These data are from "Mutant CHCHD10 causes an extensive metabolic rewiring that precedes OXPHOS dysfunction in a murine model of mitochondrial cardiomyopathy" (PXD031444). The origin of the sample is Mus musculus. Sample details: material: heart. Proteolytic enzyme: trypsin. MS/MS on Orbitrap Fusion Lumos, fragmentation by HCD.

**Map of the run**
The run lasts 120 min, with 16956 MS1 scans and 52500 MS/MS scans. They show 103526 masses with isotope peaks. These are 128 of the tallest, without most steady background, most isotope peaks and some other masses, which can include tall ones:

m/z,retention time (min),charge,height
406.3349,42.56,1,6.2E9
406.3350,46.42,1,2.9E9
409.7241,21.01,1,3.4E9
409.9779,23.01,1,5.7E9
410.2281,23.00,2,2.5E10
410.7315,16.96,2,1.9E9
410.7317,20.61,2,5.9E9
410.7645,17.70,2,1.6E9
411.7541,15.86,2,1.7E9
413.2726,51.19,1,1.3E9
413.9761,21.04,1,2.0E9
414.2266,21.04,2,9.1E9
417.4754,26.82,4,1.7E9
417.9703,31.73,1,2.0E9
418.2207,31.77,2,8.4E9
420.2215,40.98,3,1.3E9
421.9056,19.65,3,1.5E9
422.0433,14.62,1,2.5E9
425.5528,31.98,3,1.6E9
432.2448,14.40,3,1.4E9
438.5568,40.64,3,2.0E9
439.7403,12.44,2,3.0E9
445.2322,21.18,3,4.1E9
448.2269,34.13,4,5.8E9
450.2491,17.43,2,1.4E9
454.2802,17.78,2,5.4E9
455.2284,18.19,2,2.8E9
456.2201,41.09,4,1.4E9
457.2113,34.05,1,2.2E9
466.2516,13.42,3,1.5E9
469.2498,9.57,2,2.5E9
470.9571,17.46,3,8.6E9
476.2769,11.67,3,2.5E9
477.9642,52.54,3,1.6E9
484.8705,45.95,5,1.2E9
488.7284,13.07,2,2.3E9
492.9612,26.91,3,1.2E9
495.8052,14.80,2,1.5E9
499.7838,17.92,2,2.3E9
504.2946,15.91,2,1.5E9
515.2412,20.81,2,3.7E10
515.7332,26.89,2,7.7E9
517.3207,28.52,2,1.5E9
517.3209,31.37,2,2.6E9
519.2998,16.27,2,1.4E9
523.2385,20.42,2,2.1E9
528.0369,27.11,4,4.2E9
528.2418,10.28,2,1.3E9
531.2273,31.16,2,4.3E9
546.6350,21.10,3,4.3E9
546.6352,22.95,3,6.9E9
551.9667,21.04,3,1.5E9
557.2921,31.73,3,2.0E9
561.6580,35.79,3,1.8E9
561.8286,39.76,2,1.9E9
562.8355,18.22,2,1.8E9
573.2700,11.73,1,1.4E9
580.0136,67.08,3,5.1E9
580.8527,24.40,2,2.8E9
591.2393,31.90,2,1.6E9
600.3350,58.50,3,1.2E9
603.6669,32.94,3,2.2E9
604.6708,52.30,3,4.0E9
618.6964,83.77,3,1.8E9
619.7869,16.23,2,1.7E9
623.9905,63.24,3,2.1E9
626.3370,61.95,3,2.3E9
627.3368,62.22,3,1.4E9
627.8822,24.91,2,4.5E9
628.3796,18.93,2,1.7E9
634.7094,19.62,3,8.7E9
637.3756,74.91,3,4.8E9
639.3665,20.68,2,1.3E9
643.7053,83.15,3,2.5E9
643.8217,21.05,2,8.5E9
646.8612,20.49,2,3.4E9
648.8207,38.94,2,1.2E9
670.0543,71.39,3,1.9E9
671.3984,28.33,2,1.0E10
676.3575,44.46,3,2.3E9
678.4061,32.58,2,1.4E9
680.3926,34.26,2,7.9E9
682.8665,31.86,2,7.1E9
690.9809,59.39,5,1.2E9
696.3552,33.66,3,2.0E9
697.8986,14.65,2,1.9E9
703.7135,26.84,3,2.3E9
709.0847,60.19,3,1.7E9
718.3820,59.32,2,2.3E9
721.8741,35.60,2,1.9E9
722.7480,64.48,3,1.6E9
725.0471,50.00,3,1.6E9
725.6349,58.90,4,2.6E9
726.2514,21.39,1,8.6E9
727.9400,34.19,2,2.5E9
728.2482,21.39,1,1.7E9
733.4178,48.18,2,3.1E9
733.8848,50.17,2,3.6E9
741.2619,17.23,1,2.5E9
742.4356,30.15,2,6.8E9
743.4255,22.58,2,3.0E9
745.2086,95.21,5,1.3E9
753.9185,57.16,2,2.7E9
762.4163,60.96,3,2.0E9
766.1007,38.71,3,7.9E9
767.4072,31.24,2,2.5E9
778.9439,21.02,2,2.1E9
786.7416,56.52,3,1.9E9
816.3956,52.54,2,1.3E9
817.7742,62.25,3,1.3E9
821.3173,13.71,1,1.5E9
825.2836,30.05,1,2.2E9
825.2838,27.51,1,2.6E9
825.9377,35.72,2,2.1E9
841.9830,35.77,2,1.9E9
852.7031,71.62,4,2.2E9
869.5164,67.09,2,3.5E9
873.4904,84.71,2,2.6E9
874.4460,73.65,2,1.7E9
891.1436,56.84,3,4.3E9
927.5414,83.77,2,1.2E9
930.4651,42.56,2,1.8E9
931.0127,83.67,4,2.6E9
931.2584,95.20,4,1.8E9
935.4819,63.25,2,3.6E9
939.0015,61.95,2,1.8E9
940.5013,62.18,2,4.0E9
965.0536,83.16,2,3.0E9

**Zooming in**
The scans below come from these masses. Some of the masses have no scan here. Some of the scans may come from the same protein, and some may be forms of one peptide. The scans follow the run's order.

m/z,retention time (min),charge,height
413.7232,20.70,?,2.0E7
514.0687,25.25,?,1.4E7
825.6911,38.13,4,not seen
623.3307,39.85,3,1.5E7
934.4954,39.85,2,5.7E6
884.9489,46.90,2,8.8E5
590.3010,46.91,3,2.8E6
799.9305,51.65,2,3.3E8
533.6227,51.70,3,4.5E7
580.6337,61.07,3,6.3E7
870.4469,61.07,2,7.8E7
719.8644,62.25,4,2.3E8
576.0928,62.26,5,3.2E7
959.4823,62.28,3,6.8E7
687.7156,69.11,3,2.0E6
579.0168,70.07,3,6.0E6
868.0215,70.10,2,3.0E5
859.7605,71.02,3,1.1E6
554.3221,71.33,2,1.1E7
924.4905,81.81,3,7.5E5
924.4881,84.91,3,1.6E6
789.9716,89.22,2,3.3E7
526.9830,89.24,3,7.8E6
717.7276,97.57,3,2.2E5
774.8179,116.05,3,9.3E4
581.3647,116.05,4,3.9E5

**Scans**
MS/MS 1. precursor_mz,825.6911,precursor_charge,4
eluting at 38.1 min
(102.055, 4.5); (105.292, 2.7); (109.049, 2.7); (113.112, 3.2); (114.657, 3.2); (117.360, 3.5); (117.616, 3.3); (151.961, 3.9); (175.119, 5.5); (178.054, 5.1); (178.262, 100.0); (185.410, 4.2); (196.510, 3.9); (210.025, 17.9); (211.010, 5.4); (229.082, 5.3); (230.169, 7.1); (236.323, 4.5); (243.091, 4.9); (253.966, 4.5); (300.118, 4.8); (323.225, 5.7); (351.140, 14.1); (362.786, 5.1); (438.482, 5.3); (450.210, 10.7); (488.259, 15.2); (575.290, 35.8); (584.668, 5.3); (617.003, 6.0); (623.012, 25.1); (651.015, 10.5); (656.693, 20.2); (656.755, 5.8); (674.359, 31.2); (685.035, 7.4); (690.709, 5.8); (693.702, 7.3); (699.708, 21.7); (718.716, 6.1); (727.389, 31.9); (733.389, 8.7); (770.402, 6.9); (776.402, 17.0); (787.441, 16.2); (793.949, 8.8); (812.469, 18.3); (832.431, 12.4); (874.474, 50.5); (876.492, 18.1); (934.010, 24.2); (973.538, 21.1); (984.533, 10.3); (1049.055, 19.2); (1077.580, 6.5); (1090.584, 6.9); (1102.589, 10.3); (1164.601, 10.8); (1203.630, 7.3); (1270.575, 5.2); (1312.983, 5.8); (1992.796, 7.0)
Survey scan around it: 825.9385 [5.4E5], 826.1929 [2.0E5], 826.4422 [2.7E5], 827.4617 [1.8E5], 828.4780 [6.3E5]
Interpreted peaks: 175.119 y1, 488.259 y4, 575.290 y5, 674.359 y6, 787.441 y7, 874.474 y8, 973.538 y9, 1102.589 y10, 1203.630 y11, 812.469 b9 2+, 876.492 b10 2+, 584.668 b10 3+, 934.010 b11 2+, 623.012 b11 3+, 984.533 b12 2+, 656.693 b12 3+, 1049.055 b13 2+, 699.708 b13 3+, 733.389 b14 3+, 776.402 b15 3+, 1090.584 b14-H2O 2+, 102.055 E immonium
Ranking:
- [+304.2071]-K[+304.2071]RQEVSGTEQDTETEVSLVSGQQR, very high

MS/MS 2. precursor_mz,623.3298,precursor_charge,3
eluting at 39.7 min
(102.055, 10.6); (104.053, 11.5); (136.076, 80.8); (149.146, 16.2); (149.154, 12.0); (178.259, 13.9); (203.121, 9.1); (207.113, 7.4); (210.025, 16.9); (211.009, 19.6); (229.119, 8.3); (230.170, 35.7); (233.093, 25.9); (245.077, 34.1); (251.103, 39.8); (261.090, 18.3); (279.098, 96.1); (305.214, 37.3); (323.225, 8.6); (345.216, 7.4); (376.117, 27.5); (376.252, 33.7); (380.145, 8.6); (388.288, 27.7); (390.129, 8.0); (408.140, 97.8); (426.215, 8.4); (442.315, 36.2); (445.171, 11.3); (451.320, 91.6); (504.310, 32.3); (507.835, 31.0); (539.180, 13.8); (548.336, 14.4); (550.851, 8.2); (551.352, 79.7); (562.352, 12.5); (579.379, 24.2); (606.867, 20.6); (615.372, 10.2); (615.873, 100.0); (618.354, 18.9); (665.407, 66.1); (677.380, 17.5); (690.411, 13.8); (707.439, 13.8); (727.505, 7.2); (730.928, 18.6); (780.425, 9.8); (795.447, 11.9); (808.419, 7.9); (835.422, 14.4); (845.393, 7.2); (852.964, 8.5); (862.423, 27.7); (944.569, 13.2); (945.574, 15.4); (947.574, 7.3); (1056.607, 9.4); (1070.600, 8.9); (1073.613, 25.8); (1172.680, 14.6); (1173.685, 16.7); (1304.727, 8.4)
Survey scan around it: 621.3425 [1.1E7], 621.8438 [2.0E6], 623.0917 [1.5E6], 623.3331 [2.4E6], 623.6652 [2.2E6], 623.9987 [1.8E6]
Interpreted peaks: 451.320 y1, 442.315 y2 2+, 507.835 y3 2+, 551.352 y4 2+, 615.873 y5 2+, 665.407 y6 2+, 730.928 y7 2+, 795.447 y8 2+, 852.964 y9 2+, 279.098 b2, 408.140 b3, 539.180 b4, 606.867 y5-H2O 2+, 261.090 b2-H2O, 390.129 b3-H2O, 251.103 a2, 380.145 a3, 229.119 internal VE, 245.077 internal DE, 376.117 internal DEM, 780.425 internal ESMK[+304.2071], 102.055 E immonium, 104.053 M immonium, 136.076 Y immonium, 305.214 cleaved tag
Ranking:
- YDEMVESMK[+304.2071]K[+304.2071], very high

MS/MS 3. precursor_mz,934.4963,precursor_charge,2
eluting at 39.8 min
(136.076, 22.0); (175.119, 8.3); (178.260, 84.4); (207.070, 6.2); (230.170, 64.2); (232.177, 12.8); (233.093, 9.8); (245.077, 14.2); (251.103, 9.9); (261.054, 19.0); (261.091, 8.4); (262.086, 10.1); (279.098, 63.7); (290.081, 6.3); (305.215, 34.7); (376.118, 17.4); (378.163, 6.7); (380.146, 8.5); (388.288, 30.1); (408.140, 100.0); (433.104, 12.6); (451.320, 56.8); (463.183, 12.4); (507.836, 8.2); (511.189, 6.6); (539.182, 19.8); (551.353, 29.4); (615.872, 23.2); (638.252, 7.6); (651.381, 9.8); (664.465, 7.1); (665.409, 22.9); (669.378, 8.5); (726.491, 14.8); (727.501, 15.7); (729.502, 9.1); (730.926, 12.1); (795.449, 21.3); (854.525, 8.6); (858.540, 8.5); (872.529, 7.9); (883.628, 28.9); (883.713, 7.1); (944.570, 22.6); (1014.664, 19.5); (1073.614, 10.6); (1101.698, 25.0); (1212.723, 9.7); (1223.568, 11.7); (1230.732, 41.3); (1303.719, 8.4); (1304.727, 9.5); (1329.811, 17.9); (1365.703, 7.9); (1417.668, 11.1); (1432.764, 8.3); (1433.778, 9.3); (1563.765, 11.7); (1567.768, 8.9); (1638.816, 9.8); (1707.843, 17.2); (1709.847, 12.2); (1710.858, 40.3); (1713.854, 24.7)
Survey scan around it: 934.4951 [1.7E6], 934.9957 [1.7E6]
The same neutral mass as scan 2, at another charge and at about the same time. Shared peaks include that scan's b2, b3, b4, y1, y5 2+, y6 2+, y7 2+ and y8 2+.
Interpreted peaks: 451.320 y1, 883.628 y2, 1014.664 y3, 1101.698 y4, 1230.732 y5, 615.872 y5 2+, 1329.811 y6, 665.409 y6 2+, 730.926 y7 2+, 795.449 y8 2+, 279.098 b2, 408.140 b3, 539.182 b4, 638.252 b5, 1417.668 b9, 1212.723 y5-H2O, 261.091 b2-H2O, 251.103 a2, 380.146 a3, 511.189 a4, 245.077 internal DE, 376.118 internal DEM, 651.381 internal SMK[+304.2071], 136.076 Y immonium, 305.215 cleaved tag
Ranking:
- YDEMVESMK[+304.2071]K[+304.2071], very high

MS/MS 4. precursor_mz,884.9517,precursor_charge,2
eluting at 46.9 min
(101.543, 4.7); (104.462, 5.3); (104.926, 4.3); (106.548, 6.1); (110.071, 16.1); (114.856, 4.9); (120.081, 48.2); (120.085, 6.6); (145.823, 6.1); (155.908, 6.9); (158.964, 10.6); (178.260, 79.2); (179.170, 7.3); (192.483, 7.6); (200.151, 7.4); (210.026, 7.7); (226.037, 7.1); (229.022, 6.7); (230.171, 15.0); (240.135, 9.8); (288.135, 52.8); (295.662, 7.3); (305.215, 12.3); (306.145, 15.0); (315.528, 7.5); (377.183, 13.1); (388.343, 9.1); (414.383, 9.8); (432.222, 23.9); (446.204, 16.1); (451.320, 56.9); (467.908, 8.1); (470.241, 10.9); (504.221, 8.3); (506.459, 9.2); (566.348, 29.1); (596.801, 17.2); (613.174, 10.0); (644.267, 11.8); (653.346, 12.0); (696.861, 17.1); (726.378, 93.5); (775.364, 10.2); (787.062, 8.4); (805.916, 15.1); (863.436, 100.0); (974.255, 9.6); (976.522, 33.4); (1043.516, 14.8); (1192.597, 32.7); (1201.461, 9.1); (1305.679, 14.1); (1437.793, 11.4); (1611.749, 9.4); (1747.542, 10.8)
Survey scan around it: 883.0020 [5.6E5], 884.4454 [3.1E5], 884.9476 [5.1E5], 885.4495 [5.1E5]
Interpreted peaks: 451.320 y1, 566.348 y2, 726.378 y3, 863.436 y4, 976.522 y5, 1192.597 y7, 596.801 y7 2+, 1305.679 y8, 653.346 y8 2+, 696.861 y9 2+, 805.916 y11 2+, 306.145 b3, 377.183 b4, 1043.516 b10, 288.135 b3-H2O, 446.204 b5-H2O, 775.364 b8-H2O, 110.071 H immonium, 120.081 F immonium, 305.215 cleaved tag
Ranking:
- GTFASLSELHC[+57.0215]DK[+304.2071], very high

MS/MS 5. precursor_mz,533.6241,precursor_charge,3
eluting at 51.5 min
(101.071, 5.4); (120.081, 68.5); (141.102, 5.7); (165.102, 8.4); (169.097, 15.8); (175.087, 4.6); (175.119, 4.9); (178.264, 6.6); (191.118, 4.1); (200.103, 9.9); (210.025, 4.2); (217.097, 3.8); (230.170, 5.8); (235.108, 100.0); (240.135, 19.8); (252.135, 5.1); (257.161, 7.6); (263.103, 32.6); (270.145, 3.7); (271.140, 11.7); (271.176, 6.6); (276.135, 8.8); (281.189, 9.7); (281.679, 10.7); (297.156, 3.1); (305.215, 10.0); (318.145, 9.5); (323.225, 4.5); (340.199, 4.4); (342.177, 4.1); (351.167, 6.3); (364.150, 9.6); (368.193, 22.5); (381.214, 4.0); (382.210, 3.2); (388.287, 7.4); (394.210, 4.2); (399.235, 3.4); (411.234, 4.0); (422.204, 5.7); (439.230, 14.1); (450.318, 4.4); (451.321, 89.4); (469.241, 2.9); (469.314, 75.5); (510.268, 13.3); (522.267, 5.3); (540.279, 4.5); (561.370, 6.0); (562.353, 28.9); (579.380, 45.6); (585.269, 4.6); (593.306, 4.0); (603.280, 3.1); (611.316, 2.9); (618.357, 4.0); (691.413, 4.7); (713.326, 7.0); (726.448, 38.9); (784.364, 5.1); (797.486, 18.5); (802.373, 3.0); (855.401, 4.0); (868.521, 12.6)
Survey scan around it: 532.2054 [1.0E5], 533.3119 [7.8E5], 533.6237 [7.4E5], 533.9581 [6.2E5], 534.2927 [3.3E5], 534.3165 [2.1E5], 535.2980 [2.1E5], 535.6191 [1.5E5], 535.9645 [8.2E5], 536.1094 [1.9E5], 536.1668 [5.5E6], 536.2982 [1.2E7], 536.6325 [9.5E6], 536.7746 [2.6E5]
Interpreted peaks: 451.321 y1, 579.380 y2, 726.448 y3, 797.486 y4, 868.521 y5, 618.357 y9 2+, 263.103 b2, 364.150 b3, 603.280 b6, 802.373 b8, 561.370 y2-H2O, 562.353 y2-NH3, 281.679 y2-NH3 2+, 585.269 b6-H2O, 713.326 b7-H2O, 784.364 b8-H2O, 855.401 b9-H2O, 235.108 a2, 141.102 internal PA-CO, 169.097 internal PA, 200.103 internal AQ, 240.135 internal PAA, 252.135 internal TPA-H2O, 270.145 internal TPA, 271.140 internal AAQ, 276.135 internal FQ, 342.177 internal AAQA, 368.193 internal PAAQ, 439.230 internal PAAQA, 510.268 internal PAAQAA, 101.071 Q immonium, 120.081 F immonium, 305.215 cleaved tag
Ranking:
- DFTPAAQAAFQK[+304.2071], very high

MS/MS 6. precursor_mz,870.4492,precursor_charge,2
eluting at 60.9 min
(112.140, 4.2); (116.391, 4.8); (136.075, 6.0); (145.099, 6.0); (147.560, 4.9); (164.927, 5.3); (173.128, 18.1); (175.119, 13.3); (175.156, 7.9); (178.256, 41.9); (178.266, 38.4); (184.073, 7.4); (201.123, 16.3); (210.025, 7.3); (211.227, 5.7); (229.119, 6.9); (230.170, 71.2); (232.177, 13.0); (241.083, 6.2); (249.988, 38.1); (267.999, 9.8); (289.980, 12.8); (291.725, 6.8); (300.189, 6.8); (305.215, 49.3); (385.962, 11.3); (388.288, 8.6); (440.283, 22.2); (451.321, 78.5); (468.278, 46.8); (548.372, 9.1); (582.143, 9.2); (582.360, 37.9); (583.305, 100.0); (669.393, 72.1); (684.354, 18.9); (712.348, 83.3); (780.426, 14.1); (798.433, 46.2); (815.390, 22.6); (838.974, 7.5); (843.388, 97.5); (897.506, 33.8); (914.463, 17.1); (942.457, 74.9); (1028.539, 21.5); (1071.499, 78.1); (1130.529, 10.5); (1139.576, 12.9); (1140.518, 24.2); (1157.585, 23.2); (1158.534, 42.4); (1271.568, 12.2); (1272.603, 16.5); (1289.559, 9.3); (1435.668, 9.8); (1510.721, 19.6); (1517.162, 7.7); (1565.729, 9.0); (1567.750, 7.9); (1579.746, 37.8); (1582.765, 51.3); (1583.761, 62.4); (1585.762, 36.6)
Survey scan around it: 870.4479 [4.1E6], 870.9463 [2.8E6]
Interpreted peaks: 451.321 y1, 582.360 y2, 669.393 y3, 798.433 y4, 897.506 y5, 1028.539 y6, 1157.585 y7, 1272.603 y8, 468.278 b1, 583.305 b2, 712.348 b3, 843.388 b4, 942.457 b5, 1071.499 b6, 1158.534 b7, 1289.559 b8, 780.426 y4-H2O, 1139.576 y7-H2O, 1140.518 b7-H2O, 1271.568 b8-H2O, 440.283 a1, 684.354 a3, 815.390 a4, 914.463 a5, 1130.529 a7, 201.123 internal VE-CO, 229.119 internal VE, 136.075 Y immonium, 305.215 cleaved tag
Ranking:
- [+304.2071]-YDEMVESMK[+304.2071], very high

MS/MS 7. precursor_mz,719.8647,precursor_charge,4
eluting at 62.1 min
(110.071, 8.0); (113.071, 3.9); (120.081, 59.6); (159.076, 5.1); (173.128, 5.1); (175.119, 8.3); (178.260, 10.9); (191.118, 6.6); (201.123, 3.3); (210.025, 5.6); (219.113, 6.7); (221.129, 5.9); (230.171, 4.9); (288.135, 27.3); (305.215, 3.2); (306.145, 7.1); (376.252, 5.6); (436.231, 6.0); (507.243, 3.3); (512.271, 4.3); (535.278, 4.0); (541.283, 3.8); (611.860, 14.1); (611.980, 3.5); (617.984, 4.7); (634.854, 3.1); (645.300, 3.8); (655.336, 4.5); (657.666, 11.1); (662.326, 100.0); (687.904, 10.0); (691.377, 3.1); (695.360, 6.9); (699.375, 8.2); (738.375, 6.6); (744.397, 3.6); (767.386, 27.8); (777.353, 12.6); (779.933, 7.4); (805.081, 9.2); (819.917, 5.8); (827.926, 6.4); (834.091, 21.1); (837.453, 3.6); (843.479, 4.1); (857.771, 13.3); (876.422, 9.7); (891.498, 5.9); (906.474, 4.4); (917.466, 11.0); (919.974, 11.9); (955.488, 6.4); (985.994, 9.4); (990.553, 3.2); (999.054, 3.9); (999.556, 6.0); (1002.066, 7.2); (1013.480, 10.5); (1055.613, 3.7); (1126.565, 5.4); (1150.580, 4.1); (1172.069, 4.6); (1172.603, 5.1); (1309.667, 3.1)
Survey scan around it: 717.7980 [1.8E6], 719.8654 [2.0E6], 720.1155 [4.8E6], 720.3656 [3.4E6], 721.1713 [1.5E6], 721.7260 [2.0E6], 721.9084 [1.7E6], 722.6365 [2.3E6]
Interpreted peaks: 175.119 y1, 436.231 y3, 662.326 y5, 777.353 y6, 876.422 y7, 1013.480 y8, 507.243 y8 2+, 1126.565 y9, 779.933 y10 2+, 837.453 y11 2+, 917.466 y12 2+, 611.980 y12 3+, 985.994 y13 2+, 657.666 y13 3+, 695.360 y14 3+, 738.375 y15 3+, 1150.580 y16 2+, 767.386 y16 3+, 805.081 y17 3+, 834.091 y18 3+, 857.771 y19 3+, 159.076 b2, 306.145 b3, 645.300 y5-NH3, 288.135 b3-H2O, 173.128 internal SL-CO, 191.118 internal FA-CO, 201.123 internal SL, 219.113 internal FA, 110.071 H immonium, 120.081 F immonium, 305.215 cleaved tag
Ranking:
- GTFASLSELHC[+57.0215]DK[+304.2071]LHVDPENFR, very high

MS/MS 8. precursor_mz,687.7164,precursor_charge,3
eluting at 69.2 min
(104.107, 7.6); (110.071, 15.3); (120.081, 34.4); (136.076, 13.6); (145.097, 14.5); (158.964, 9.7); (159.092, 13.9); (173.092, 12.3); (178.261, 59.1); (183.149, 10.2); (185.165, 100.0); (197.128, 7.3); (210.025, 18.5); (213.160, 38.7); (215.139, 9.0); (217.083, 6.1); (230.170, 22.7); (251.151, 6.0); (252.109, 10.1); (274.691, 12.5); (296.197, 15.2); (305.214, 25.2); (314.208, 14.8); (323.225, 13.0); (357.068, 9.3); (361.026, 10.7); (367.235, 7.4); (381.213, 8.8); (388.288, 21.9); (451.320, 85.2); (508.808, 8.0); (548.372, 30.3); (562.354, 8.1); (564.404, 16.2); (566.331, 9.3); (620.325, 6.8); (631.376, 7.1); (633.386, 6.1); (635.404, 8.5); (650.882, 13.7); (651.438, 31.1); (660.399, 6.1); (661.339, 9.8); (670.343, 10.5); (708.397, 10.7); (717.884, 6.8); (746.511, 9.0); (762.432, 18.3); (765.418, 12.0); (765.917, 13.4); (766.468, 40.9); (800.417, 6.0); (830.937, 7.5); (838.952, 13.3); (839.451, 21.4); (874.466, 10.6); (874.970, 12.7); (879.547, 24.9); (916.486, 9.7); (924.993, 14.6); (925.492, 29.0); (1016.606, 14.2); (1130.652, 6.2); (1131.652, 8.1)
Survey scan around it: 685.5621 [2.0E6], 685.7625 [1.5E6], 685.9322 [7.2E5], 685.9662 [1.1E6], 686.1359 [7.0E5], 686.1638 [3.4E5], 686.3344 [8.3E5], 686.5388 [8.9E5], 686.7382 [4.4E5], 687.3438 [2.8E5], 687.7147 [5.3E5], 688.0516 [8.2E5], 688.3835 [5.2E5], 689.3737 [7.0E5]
Interpreted peaks: 451.320 y1, 564.404 y2, 651.438 y3, 766.468 y4, 879.547 y5, 1016.606 y6, 508.808 y6 2+, 1130.652 y7, 650.882 y9 2+, 708.397 y10 2+, 765.418 y11 2+, 838.952 y12 2+, 874.466 y13 2+, 924.993 y14 2+, 213.160 b2, 314.208 b3, 916.486 y14-NH3 2+, 296.197 b3-H2O, 367.235 b4-H2O, 185.165 a2, 145.097 internal TA-CO, 173.092 internal TA, 197.128 internal IT-H2O, 215.139 internal IT, 251.151 internal HL, 252.109 internal NH, 110.071 H immonium, 120.081 F immonium, 305.214 cleaved tag, 765.917 y11 2+ iso1, 839.451 y12 2+ iso1, 874.970 y13 2+ iso1, 925.492 y14 2+ iso1, 1131.652 y7 iso1
Ranking:
- VITAFNDGLNHLDSLK[+304.2071], very high

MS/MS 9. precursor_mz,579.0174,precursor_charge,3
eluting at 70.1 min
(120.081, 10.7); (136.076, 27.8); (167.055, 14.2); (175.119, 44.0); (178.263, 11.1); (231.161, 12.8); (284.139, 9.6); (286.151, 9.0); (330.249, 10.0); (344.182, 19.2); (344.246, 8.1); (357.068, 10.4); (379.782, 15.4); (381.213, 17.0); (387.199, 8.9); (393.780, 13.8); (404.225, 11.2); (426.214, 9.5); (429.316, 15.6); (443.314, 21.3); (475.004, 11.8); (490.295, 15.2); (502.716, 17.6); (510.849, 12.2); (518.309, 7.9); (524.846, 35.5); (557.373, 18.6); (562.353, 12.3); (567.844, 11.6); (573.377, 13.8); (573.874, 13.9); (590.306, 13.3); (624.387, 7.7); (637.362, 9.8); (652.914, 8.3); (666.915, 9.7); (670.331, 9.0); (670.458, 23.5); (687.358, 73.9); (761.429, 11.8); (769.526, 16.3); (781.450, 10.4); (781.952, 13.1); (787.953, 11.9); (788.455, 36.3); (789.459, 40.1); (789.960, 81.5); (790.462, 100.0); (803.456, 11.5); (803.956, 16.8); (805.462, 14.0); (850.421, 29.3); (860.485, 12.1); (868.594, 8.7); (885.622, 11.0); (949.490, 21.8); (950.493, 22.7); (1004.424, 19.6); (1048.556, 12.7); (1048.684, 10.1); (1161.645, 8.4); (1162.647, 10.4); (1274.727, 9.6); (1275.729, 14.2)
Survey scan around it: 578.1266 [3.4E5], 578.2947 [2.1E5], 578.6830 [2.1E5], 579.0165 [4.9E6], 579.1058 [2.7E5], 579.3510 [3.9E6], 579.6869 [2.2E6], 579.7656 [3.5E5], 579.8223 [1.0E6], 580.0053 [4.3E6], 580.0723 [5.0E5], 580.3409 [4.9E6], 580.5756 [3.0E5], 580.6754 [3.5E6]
Interpreted peaks: 175.119 y1, 404.225 y3, 590.306 y4, 687.358 y5, 344.182 y5 2+, 850.421 y6, 949.490 y7, 1048.556 y8, 1161.645 y9, 1274.727 y10, 231.161 b1 2+, 344.246 b3 2+, 393.780 b4 2+, 885.622 b5, 443.314 b5 2+, 1048.684 b6, 524.846 b6 2+, 573.377 b7 2+, 286.151 y2-NH3, 387.199 y3-NH3, 670.331 y5-NH3, 557.373 b2-NH3, 670.458 b3-NH3, 769.526 b4-NH3, 868.594 b5-NH3, 284.139 internal PW, 136.076 Y immonium, 573.874 b7 2+ iso1, 950.493 y7 iso1, 1162.647 y9 iso1, 1275.729 y10 iso1
Ranking:
- [+304.2071]-RLLVVYPWTQR, very high

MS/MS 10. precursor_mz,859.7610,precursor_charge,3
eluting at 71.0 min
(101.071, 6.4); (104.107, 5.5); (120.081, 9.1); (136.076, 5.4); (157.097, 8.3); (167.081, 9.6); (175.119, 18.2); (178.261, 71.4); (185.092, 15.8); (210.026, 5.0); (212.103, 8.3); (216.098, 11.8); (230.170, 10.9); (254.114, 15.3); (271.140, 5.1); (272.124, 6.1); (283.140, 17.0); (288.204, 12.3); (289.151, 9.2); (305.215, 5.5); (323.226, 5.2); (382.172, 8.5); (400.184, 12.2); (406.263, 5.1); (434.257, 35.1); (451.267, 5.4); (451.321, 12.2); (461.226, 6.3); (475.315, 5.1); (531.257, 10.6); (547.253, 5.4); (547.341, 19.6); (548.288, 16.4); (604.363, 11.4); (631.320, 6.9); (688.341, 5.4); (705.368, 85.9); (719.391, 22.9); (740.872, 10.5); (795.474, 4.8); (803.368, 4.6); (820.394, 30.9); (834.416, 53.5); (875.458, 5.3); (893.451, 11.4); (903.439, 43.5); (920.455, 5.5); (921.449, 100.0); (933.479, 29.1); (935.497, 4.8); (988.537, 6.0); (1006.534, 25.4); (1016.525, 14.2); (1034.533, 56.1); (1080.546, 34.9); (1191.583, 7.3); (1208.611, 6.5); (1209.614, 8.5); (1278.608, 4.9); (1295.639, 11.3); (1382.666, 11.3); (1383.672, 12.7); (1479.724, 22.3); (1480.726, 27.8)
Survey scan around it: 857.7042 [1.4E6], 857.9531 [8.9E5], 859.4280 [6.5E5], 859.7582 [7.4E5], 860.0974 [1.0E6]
Interpreted peaks: 175.119 y1, 288.204 y2, 451.267 y3, 434.257 b1, 547.341 b2, 604.363 b3, 719.391 b4, 834.416 b5, 921.449 b6, 1034.533 b7, 548.288 y4-NH3, 705.368 y6-CH4SO, 933.479 y8-CH4SO, 1080.546 y9-CH4SO, 1208.611 y10-CH4SO, 1295.639 y11-CH4SO, 1382.666 y12-CH4SO, 1479.724 y13-CH4SO, 820.394 y14-NH3 2+, 903.439 b6-H2O, 1016.525 b7-H2O, 406.263 a1, 893.451 a6, 1006.534 a7, 157.097 internal PS-CO, 167.081 internal PS-H2O, 185.092 internal PS, 216.098 internal SQ, 254.114 internal PSS-H2O, 272.124 internal PSS, 400.184 internal PSSQ, 547.253 internal PSSQF, 101.071 Q immonium, 120.081 F immonium, 136.076 Y immonium, 305.215 cleaved tag, 1209.614 y10-CH4SO iso1, 1383.672 y12-CH4SO iso1, 1480.726 y13-CH4SO iso1
Ranking:
- [+304.2071]-ELGDDSLPSSQFLDGM[+15.9949]NYLR, high

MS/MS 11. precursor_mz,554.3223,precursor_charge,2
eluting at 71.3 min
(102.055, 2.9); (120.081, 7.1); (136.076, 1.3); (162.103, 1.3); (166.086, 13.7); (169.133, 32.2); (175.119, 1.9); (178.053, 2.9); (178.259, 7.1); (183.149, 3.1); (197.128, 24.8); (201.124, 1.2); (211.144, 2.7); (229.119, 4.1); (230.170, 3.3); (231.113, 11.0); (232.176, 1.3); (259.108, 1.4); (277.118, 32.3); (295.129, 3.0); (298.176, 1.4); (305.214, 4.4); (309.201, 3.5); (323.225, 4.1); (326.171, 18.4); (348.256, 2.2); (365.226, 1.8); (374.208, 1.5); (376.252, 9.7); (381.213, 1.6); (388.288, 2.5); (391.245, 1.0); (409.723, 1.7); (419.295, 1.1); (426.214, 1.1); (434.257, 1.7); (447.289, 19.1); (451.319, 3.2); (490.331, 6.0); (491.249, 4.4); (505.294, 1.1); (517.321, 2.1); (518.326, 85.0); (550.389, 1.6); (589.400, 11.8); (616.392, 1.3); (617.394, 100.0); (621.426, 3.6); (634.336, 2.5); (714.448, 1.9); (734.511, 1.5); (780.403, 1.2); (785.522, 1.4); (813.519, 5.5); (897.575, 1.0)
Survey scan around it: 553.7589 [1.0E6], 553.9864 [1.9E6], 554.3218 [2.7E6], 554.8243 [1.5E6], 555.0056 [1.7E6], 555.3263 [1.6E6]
Interpreted peaks: 166.086 y1, 295.129 y2, 491.249 y4, 376.252 b1, 447.289 b2, 518.326 b3, 617.394 b4, 714.448 b5, 813.519 b6, 277.118 y2-H2O, 348.256 a1, 419.295 a2, 490.331 a3, 589.400 a4, 785.522 a6, 169.133 internal VP-CO, 197.128 internal VP, 201.124 internal VE-CO, 229.119 internal VE, 326.171 internal PVE, 102.055 E immonium, 120.081 F immonium, 305.214 cleaved tag
Ranking:
- [+304.2071]-AAAVPVEF, very high

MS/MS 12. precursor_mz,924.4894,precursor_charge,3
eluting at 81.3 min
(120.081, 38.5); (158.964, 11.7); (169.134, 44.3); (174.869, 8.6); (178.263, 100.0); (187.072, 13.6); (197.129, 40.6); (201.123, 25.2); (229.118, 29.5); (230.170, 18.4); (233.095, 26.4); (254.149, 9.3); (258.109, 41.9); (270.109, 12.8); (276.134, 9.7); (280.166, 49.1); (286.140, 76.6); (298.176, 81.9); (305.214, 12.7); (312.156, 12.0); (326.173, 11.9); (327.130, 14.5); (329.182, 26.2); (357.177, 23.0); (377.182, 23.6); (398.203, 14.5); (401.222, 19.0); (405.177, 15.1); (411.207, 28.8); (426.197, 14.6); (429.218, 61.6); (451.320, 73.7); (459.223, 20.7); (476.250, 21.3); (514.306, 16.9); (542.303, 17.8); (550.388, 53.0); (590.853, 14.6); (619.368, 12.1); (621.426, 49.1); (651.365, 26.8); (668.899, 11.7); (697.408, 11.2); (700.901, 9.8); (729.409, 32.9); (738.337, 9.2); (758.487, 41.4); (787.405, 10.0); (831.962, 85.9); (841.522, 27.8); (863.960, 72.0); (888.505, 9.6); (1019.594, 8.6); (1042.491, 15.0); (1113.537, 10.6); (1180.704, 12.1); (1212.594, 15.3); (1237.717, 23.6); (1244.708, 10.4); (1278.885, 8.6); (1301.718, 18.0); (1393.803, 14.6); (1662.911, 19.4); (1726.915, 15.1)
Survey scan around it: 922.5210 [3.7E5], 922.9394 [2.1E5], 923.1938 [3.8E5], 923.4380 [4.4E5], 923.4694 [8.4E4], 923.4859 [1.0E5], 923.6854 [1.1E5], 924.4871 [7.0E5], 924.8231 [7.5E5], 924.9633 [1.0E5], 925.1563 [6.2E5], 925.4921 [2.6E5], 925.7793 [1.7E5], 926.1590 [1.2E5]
Interpreted peaks: 451.320 y1, 550.388 y2, 621.426 y3, 758.487 y4, 1244.708 y8, 1301.718 y9, 651.365 y9 2+, 700.901 y10 2+, 729.409 y11 2+, 1726.915 y14, 863.960 y14 2+, 229.118 b2, 286.140 b3, 357.177 b4, 841.522 y5-CH4SO, 1180.704 y8-CH4SO, 1237.717 y9-CH4SO, 619.368 y9-CH4SO 2+, 668.899 y10-CH4SO 2+, 697.408 y11-CH4SO 2+, 1662.911 y14-CH4SO, 831.962 y14-CH4SO 2+, 201.123 a2, 329.182 a4, 254.149 internal VGP, 258.109 internal EGA, 270.109 internal PGD, 276.134 internal GAF, 280.166 internal PVT-H2O, 298.176 internal PVT, 327.130 internal PGDG, 405.177 internal EGAF, 426.197 internal PGDGV, 429.218 internal PVTM, 542.303 internal PVTML, 120.081 F immonium, 305.214 cleaved tag
Ranking:
- VEGAFPVTMLPGDGVGPELM[+15.9949]HAVK[+304.2071], high
- VEGAFPVTMLPGDGVGP[+15.9949]ELMHAVK[+304.2071], very low

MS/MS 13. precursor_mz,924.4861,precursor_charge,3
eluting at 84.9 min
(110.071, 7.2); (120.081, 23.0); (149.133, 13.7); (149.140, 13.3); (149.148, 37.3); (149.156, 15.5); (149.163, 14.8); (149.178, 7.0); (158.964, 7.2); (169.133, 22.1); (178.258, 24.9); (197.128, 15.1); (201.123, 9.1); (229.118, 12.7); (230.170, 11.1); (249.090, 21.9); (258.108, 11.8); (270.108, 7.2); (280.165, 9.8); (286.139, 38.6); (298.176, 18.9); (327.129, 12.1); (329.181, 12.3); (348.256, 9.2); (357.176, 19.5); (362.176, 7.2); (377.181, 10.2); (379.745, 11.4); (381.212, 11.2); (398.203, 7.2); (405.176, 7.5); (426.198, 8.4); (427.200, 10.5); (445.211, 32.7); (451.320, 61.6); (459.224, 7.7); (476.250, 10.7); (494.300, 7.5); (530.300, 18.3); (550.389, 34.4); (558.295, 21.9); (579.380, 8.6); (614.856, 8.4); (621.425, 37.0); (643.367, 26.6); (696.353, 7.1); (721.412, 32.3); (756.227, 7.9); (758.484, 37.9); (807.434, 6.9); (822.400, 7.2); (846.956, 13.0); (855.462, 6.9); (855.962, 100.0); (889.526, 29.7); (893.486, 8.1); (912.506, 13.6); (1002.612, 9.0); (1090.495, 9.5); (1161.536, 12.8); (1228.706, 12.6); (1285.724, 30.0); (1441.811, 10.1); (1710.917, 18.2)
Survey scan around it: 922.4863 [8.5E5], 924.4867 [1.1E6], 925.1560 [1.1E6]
Same precursor as scan 12, but 4 min later. A modification may sit on another residue here, which would move the fragments between the two sites. Shared peaks include scan 12's b2, b3, b4, y1, y2, y3 and y4.
Interpreted peaks: 451.320 y1, 550.389 y2, 621.425 y3, 758.484 y4, 379.745 y4 2+, 889.526 y5, 1002.612 y6, 1228.706 y8, 614.856 y8 2+, 1285.724 y9, 643.367 y9 2+, 1441.811 y11, 721.412 y11 2+, 807.434 y13 2+, 1710.917 y14, 855.962 y14 2+, 912.506 y15 2+, 229.118 b2, 286.139 b3, 357.176 b4, 846.956 y14-H2O 2+, 201.123 a2, 329.181 a4, 169.133 internal PV-CO, 197.128 internal PV, 249.090 internal TM[+15.9949], 258.108 internal EGA, 270.108 internal PGD, 280.165 internal PVT-H2O, 298.176 internal PVT, 327.129 internal PGDG, 362.176 internal TM[+15.9949]L, 405.176 internal EGAF, 426.198 internal PGDGV, 445.211 internal PVTM[+15.9949], 459.224 internal TM[+15.9949]LP, 558.295 internal PVTM[+15.9949]L, 110.071 H immonium, 120.081 F immonium
Ranking:
- VEGAFPVTM[+15.9949]LPGDGVGPELMHAVK[+304.2071], moderate
- VEGAFP[+15.9949]VTMLPGDGVGPELMHAVK[+304.2071], very low

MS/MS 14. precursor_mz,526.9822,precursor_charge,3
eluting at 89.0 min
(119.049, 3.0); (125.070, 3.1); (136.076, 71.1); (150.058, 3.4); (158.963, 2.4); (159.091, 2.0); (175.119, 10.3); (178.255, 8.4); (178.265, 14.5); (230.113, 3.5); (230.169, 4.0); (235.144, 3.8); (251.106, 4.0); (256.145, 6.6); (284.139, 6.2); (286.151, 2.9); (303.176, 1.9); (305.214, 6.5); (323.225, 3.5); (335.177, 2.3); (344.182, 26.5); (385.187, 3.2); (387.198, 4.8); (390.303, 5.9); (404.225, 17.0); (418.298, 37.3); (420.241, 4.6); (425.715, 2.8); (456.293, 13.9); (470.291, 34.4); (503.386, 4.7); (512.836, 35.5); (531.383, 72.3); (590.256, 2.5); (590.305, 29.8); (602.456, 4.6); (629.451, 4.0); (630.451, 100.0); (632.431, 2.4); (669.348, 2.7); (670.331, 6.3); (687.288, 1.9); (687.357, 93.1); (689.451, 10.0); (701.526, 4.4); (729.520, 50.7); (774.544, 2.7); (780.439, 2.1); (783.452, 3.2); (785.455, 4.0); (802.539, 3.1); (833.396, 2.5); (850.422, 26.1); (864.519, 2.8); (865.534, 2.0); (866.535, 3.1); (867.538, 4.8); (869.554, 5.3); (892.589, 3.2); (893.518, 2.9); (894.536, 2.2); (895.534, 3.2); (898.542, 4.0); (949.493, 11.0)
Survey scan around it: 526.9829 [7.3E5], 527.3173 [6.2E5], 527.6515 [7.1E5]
Against scan 9, this peptide measures about 156.11 Da lighter. Recurring here: scan 9's y1, y3, y4, y5, y5 2+, y6 and y7. Moved by the same mass: that scan's b5 to 729.520 (b4 here), b6 to 892.589 (b5 here).
Interpreted peaks: 175.119 y1, 303.176 y2, 404.225 y3, 590.305 y4, 687.357 y5, 344.182 y5 2+, 850.422 y6, 425.715 y6 2+, 949.493 y7, 418.298 b1, 531.383 b2, 630.451 b3, 729.520 b4, 892.589 b5, 286.151 y2-NH3, 387.198 y3-NH3, 669.348 y5-H2O, 670.331 y5-NH3, 335.177 y5-H2O 2+, 833.396 y6-NH3, 390.303 a1, 503.386 a2, 602.456 a3, 701.526 a4, 230.113 internal TQ, 256.145 internal PW-CO, 284.139 internal PW, 385.187 internal PWT, 136.076 Y immonium, 159.091 W immonium, 305.214 cleaved tag
Ranking:
- [+304.2071]-LLVVYPWTQR, very high

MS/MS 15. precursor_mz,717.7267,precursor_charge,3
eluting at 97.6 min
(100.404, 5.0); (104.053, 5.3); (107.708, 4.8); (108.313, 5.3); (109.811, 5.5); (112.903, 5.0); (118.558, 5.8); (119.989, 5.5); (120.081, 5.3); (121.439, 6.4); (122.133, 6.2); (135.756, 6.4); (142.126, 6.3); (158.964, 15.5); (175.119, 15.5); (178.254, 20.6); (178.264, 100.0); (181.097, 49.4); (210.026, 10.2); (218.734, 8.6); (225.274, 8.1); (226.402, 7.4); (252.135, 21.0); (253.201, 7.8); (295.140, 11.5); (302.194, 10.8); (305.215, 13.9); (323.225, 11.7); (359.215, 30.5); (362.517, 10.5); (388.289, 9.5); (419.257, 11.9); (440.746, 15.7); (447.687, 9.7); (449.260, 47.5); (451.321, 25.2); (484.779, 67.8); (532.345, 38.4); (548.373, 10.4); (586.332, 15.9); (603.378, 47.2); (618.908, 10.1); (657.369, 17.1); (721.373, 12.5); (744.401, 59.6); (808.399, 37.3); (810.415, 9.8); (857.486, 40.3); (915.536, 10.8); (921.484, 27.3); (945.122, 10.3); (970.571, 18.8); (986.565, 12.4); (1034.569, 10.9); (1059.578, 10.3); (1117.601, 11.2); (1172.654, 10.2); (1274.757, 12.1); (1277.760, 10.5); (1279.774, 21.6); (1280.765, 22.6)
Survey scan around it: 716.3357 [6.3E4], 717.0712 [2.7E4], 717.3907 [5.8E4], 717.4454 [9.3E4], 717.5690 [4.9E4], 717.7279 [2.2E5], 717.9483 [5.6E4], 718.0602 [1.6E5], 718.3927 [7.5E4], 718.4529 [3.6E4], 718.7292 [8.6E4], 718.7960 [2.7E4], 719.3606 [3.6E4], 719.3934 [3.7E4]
Interpreted peaks: 175.119 y1, 721.373 y6, 808.399 y7, 921.484 y8, 1034.569 y9, 810.415 y15 2+, 419.257 b1, 532.345 b2, 603.378 b3, 915.536 b6, 986.565 b7, 1117.601 b8, 586.332 y5-CH4SO, 657.369 y6-CH4SO, 744.401 y7-CH4SO, 857.486 y8-CH4SO, 970.571 y9-CH4SO, 1172.654 y11-CH4SO, 104.053 M immonium, 305.215 cleaved tag
Ranking:
- [+304.2071]-NIANPTAMLLSATNM[+15.9949]LR, very high

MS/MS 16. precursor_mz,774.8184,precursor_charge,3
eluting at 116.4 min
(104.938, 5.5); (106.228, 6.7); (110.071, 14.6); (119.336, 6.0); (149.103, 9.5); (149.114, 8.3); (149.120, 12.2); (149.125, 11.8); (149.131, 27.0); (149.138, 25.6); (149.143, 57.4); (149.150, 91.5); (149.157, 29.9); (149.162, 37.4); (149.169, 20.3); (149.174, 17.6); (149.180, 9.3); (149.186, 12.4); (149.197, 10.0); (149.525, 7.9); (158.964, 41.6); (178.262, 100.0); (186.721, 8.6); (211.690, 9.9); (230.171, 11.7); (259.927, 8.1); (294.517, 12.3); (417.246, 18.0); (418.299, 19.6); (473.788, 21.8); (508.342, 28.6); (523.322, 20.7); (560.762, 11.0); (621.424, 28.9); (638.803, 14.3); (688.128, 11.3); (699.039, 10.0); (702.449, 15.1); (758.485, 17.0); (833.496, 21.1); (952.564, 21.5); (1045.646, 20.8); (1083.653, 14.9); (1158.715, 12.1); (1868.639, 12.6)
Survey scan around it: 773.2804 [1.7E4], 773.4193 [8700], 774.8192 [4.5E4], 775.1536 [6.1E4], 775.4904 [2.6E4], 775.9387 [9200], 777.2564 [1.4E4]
Interpreted peaks: 508.342 y2, 621.424 y3, 758.485 y4, 952.564 y6, 418.299 b1, 702.449 b4, 833.496 b5, 1045.646 b7, 1158.715 b8, 110.071 H immonium
Ranking:
- [+304.2071]-LLGNMIVIVLGHHLGK[+304.2071], very high

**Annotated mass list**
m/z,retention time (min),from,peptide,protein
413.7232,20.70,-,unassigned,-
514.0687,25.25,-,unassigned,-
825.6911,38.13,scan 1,[+304.2071]-K[+304.2071]RQEVSGTEQDTETEVSLVSGQQR,Ank1
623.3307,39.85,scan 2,YDEMVESMK[+304.2071]K[+304.2071],Ywhae
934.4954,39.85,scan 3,YDEMVESMK[+304.2071]K[+304.2071],Ywhae
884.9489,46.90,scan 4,GTFASLSELHC[+57.0215]DK[+304.2071],Hbb-b1 (or a close relative)
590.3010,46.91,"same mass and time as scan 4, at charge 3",GTFASLSELHC[+57.0215]DK[+304.2071],Hbb-b1 (or a close relative)
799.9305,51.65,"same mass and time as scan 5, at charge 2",DFTPAAQAAFQK[+304.2071],Hbb-b1 (or a close relative)
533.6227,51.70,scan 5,DFTPAAQAAFQK[+304.2071],Hbb-b1 (or a close relative)
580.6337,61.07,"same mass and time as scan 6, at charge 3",[+304.2071]-YDEMVESMK[+304.2071],Ywhae
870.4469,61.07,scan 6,[+304.2071]-YDEMVESMK[+304.2071],Ywhae
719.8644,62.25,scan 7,GTFASLSELHC[+57.0215]DK[+304.2071]LHVDPENFR,Hbb-b1 (or a close relative)
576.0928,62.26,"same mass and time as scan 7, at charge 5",GTFASLSELHC[+57.0215]DK[+304.2071]LHVDPENFR,Hbb-b1 (or a close relative)
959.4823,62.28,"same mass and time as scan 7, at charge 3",GTFASLSELHC[+57.0215]DK[+304.2071]LHVDPENFR,Hbb-b1 (or a close relative)
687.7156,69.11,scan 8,VITAFNDGLNHLDSLK[+304.2071],Hbb-b1 (or a close relative)
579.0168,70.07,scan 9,[+304.2071]-RLLVVYPWTQR,Hbb-b1 (or a close relative)
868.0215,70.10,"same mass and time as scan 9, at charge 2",[+304.2071]-RLLVVYPWTQR,Hbb-b1 (or a close relative)
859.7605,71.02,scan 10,[+304.2071]-ELGDDSLPSSQFLDGM[+15.9949]NYLR,Ank2
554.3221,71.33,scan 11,[+304.2071]-AAAVPVEF,Idh3b
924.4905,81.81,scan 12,VEGAFPVTMLPGDGVGPELM[+15.9949]HAVK[+304.2071] (site uncertain),Idh3b
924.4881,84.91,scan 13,VEGAFPVTM[+15.9949]LPGDGVGPELMHAVK[+304.2071] (site uncertain),Idh3b
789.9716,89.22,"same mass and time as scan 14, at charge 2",[+304.2071]-LLVVYPWTQR,Hbb-b1 (or a close relative)
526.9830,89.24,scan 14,[+304.2071]-LLVVYPWTQR,Hbb-b1 (or a close relative)
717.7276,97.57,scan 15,[+304.2071]-NIANPTAMLLSATNM[+15.9949]LR,Idh3b
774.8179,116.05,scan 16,[+304.2071]-LLGNMIVIVLGHHLGK[+304.2071],Hbb-b1 (or a close relative)
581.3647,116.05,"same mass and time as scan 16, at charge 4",[+304.2071]-LLGNMIVIVLGHHLGK[+304.2071],Hbb-b1 (or a close relative)

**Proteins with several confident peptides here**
- Scans 2, 3 and 6: 2 peptides of 14-3-3 protein epsilon (Ywhae, P62259). These scans cover residues 20-29 of its 255 residues.
- Scans 4, 5, 7, 8, 9, 14 and 16: 7 peptides of Hemoglobin subunit beta-1 (Hbb-b1, P02088). These scans cover residues 31-41 and 68-133 of its 147 residues. 5 of the peptides could also come from a close relative.
- Scans 11, 12, 13 and 15: 3 peptides of Isocitrate dehydrogenase [NAD] subunit, mitochondrial (Idh3b, Q91VA7). These scans cover residues 44-67, 72-79 and 317-333 of its 384 residues.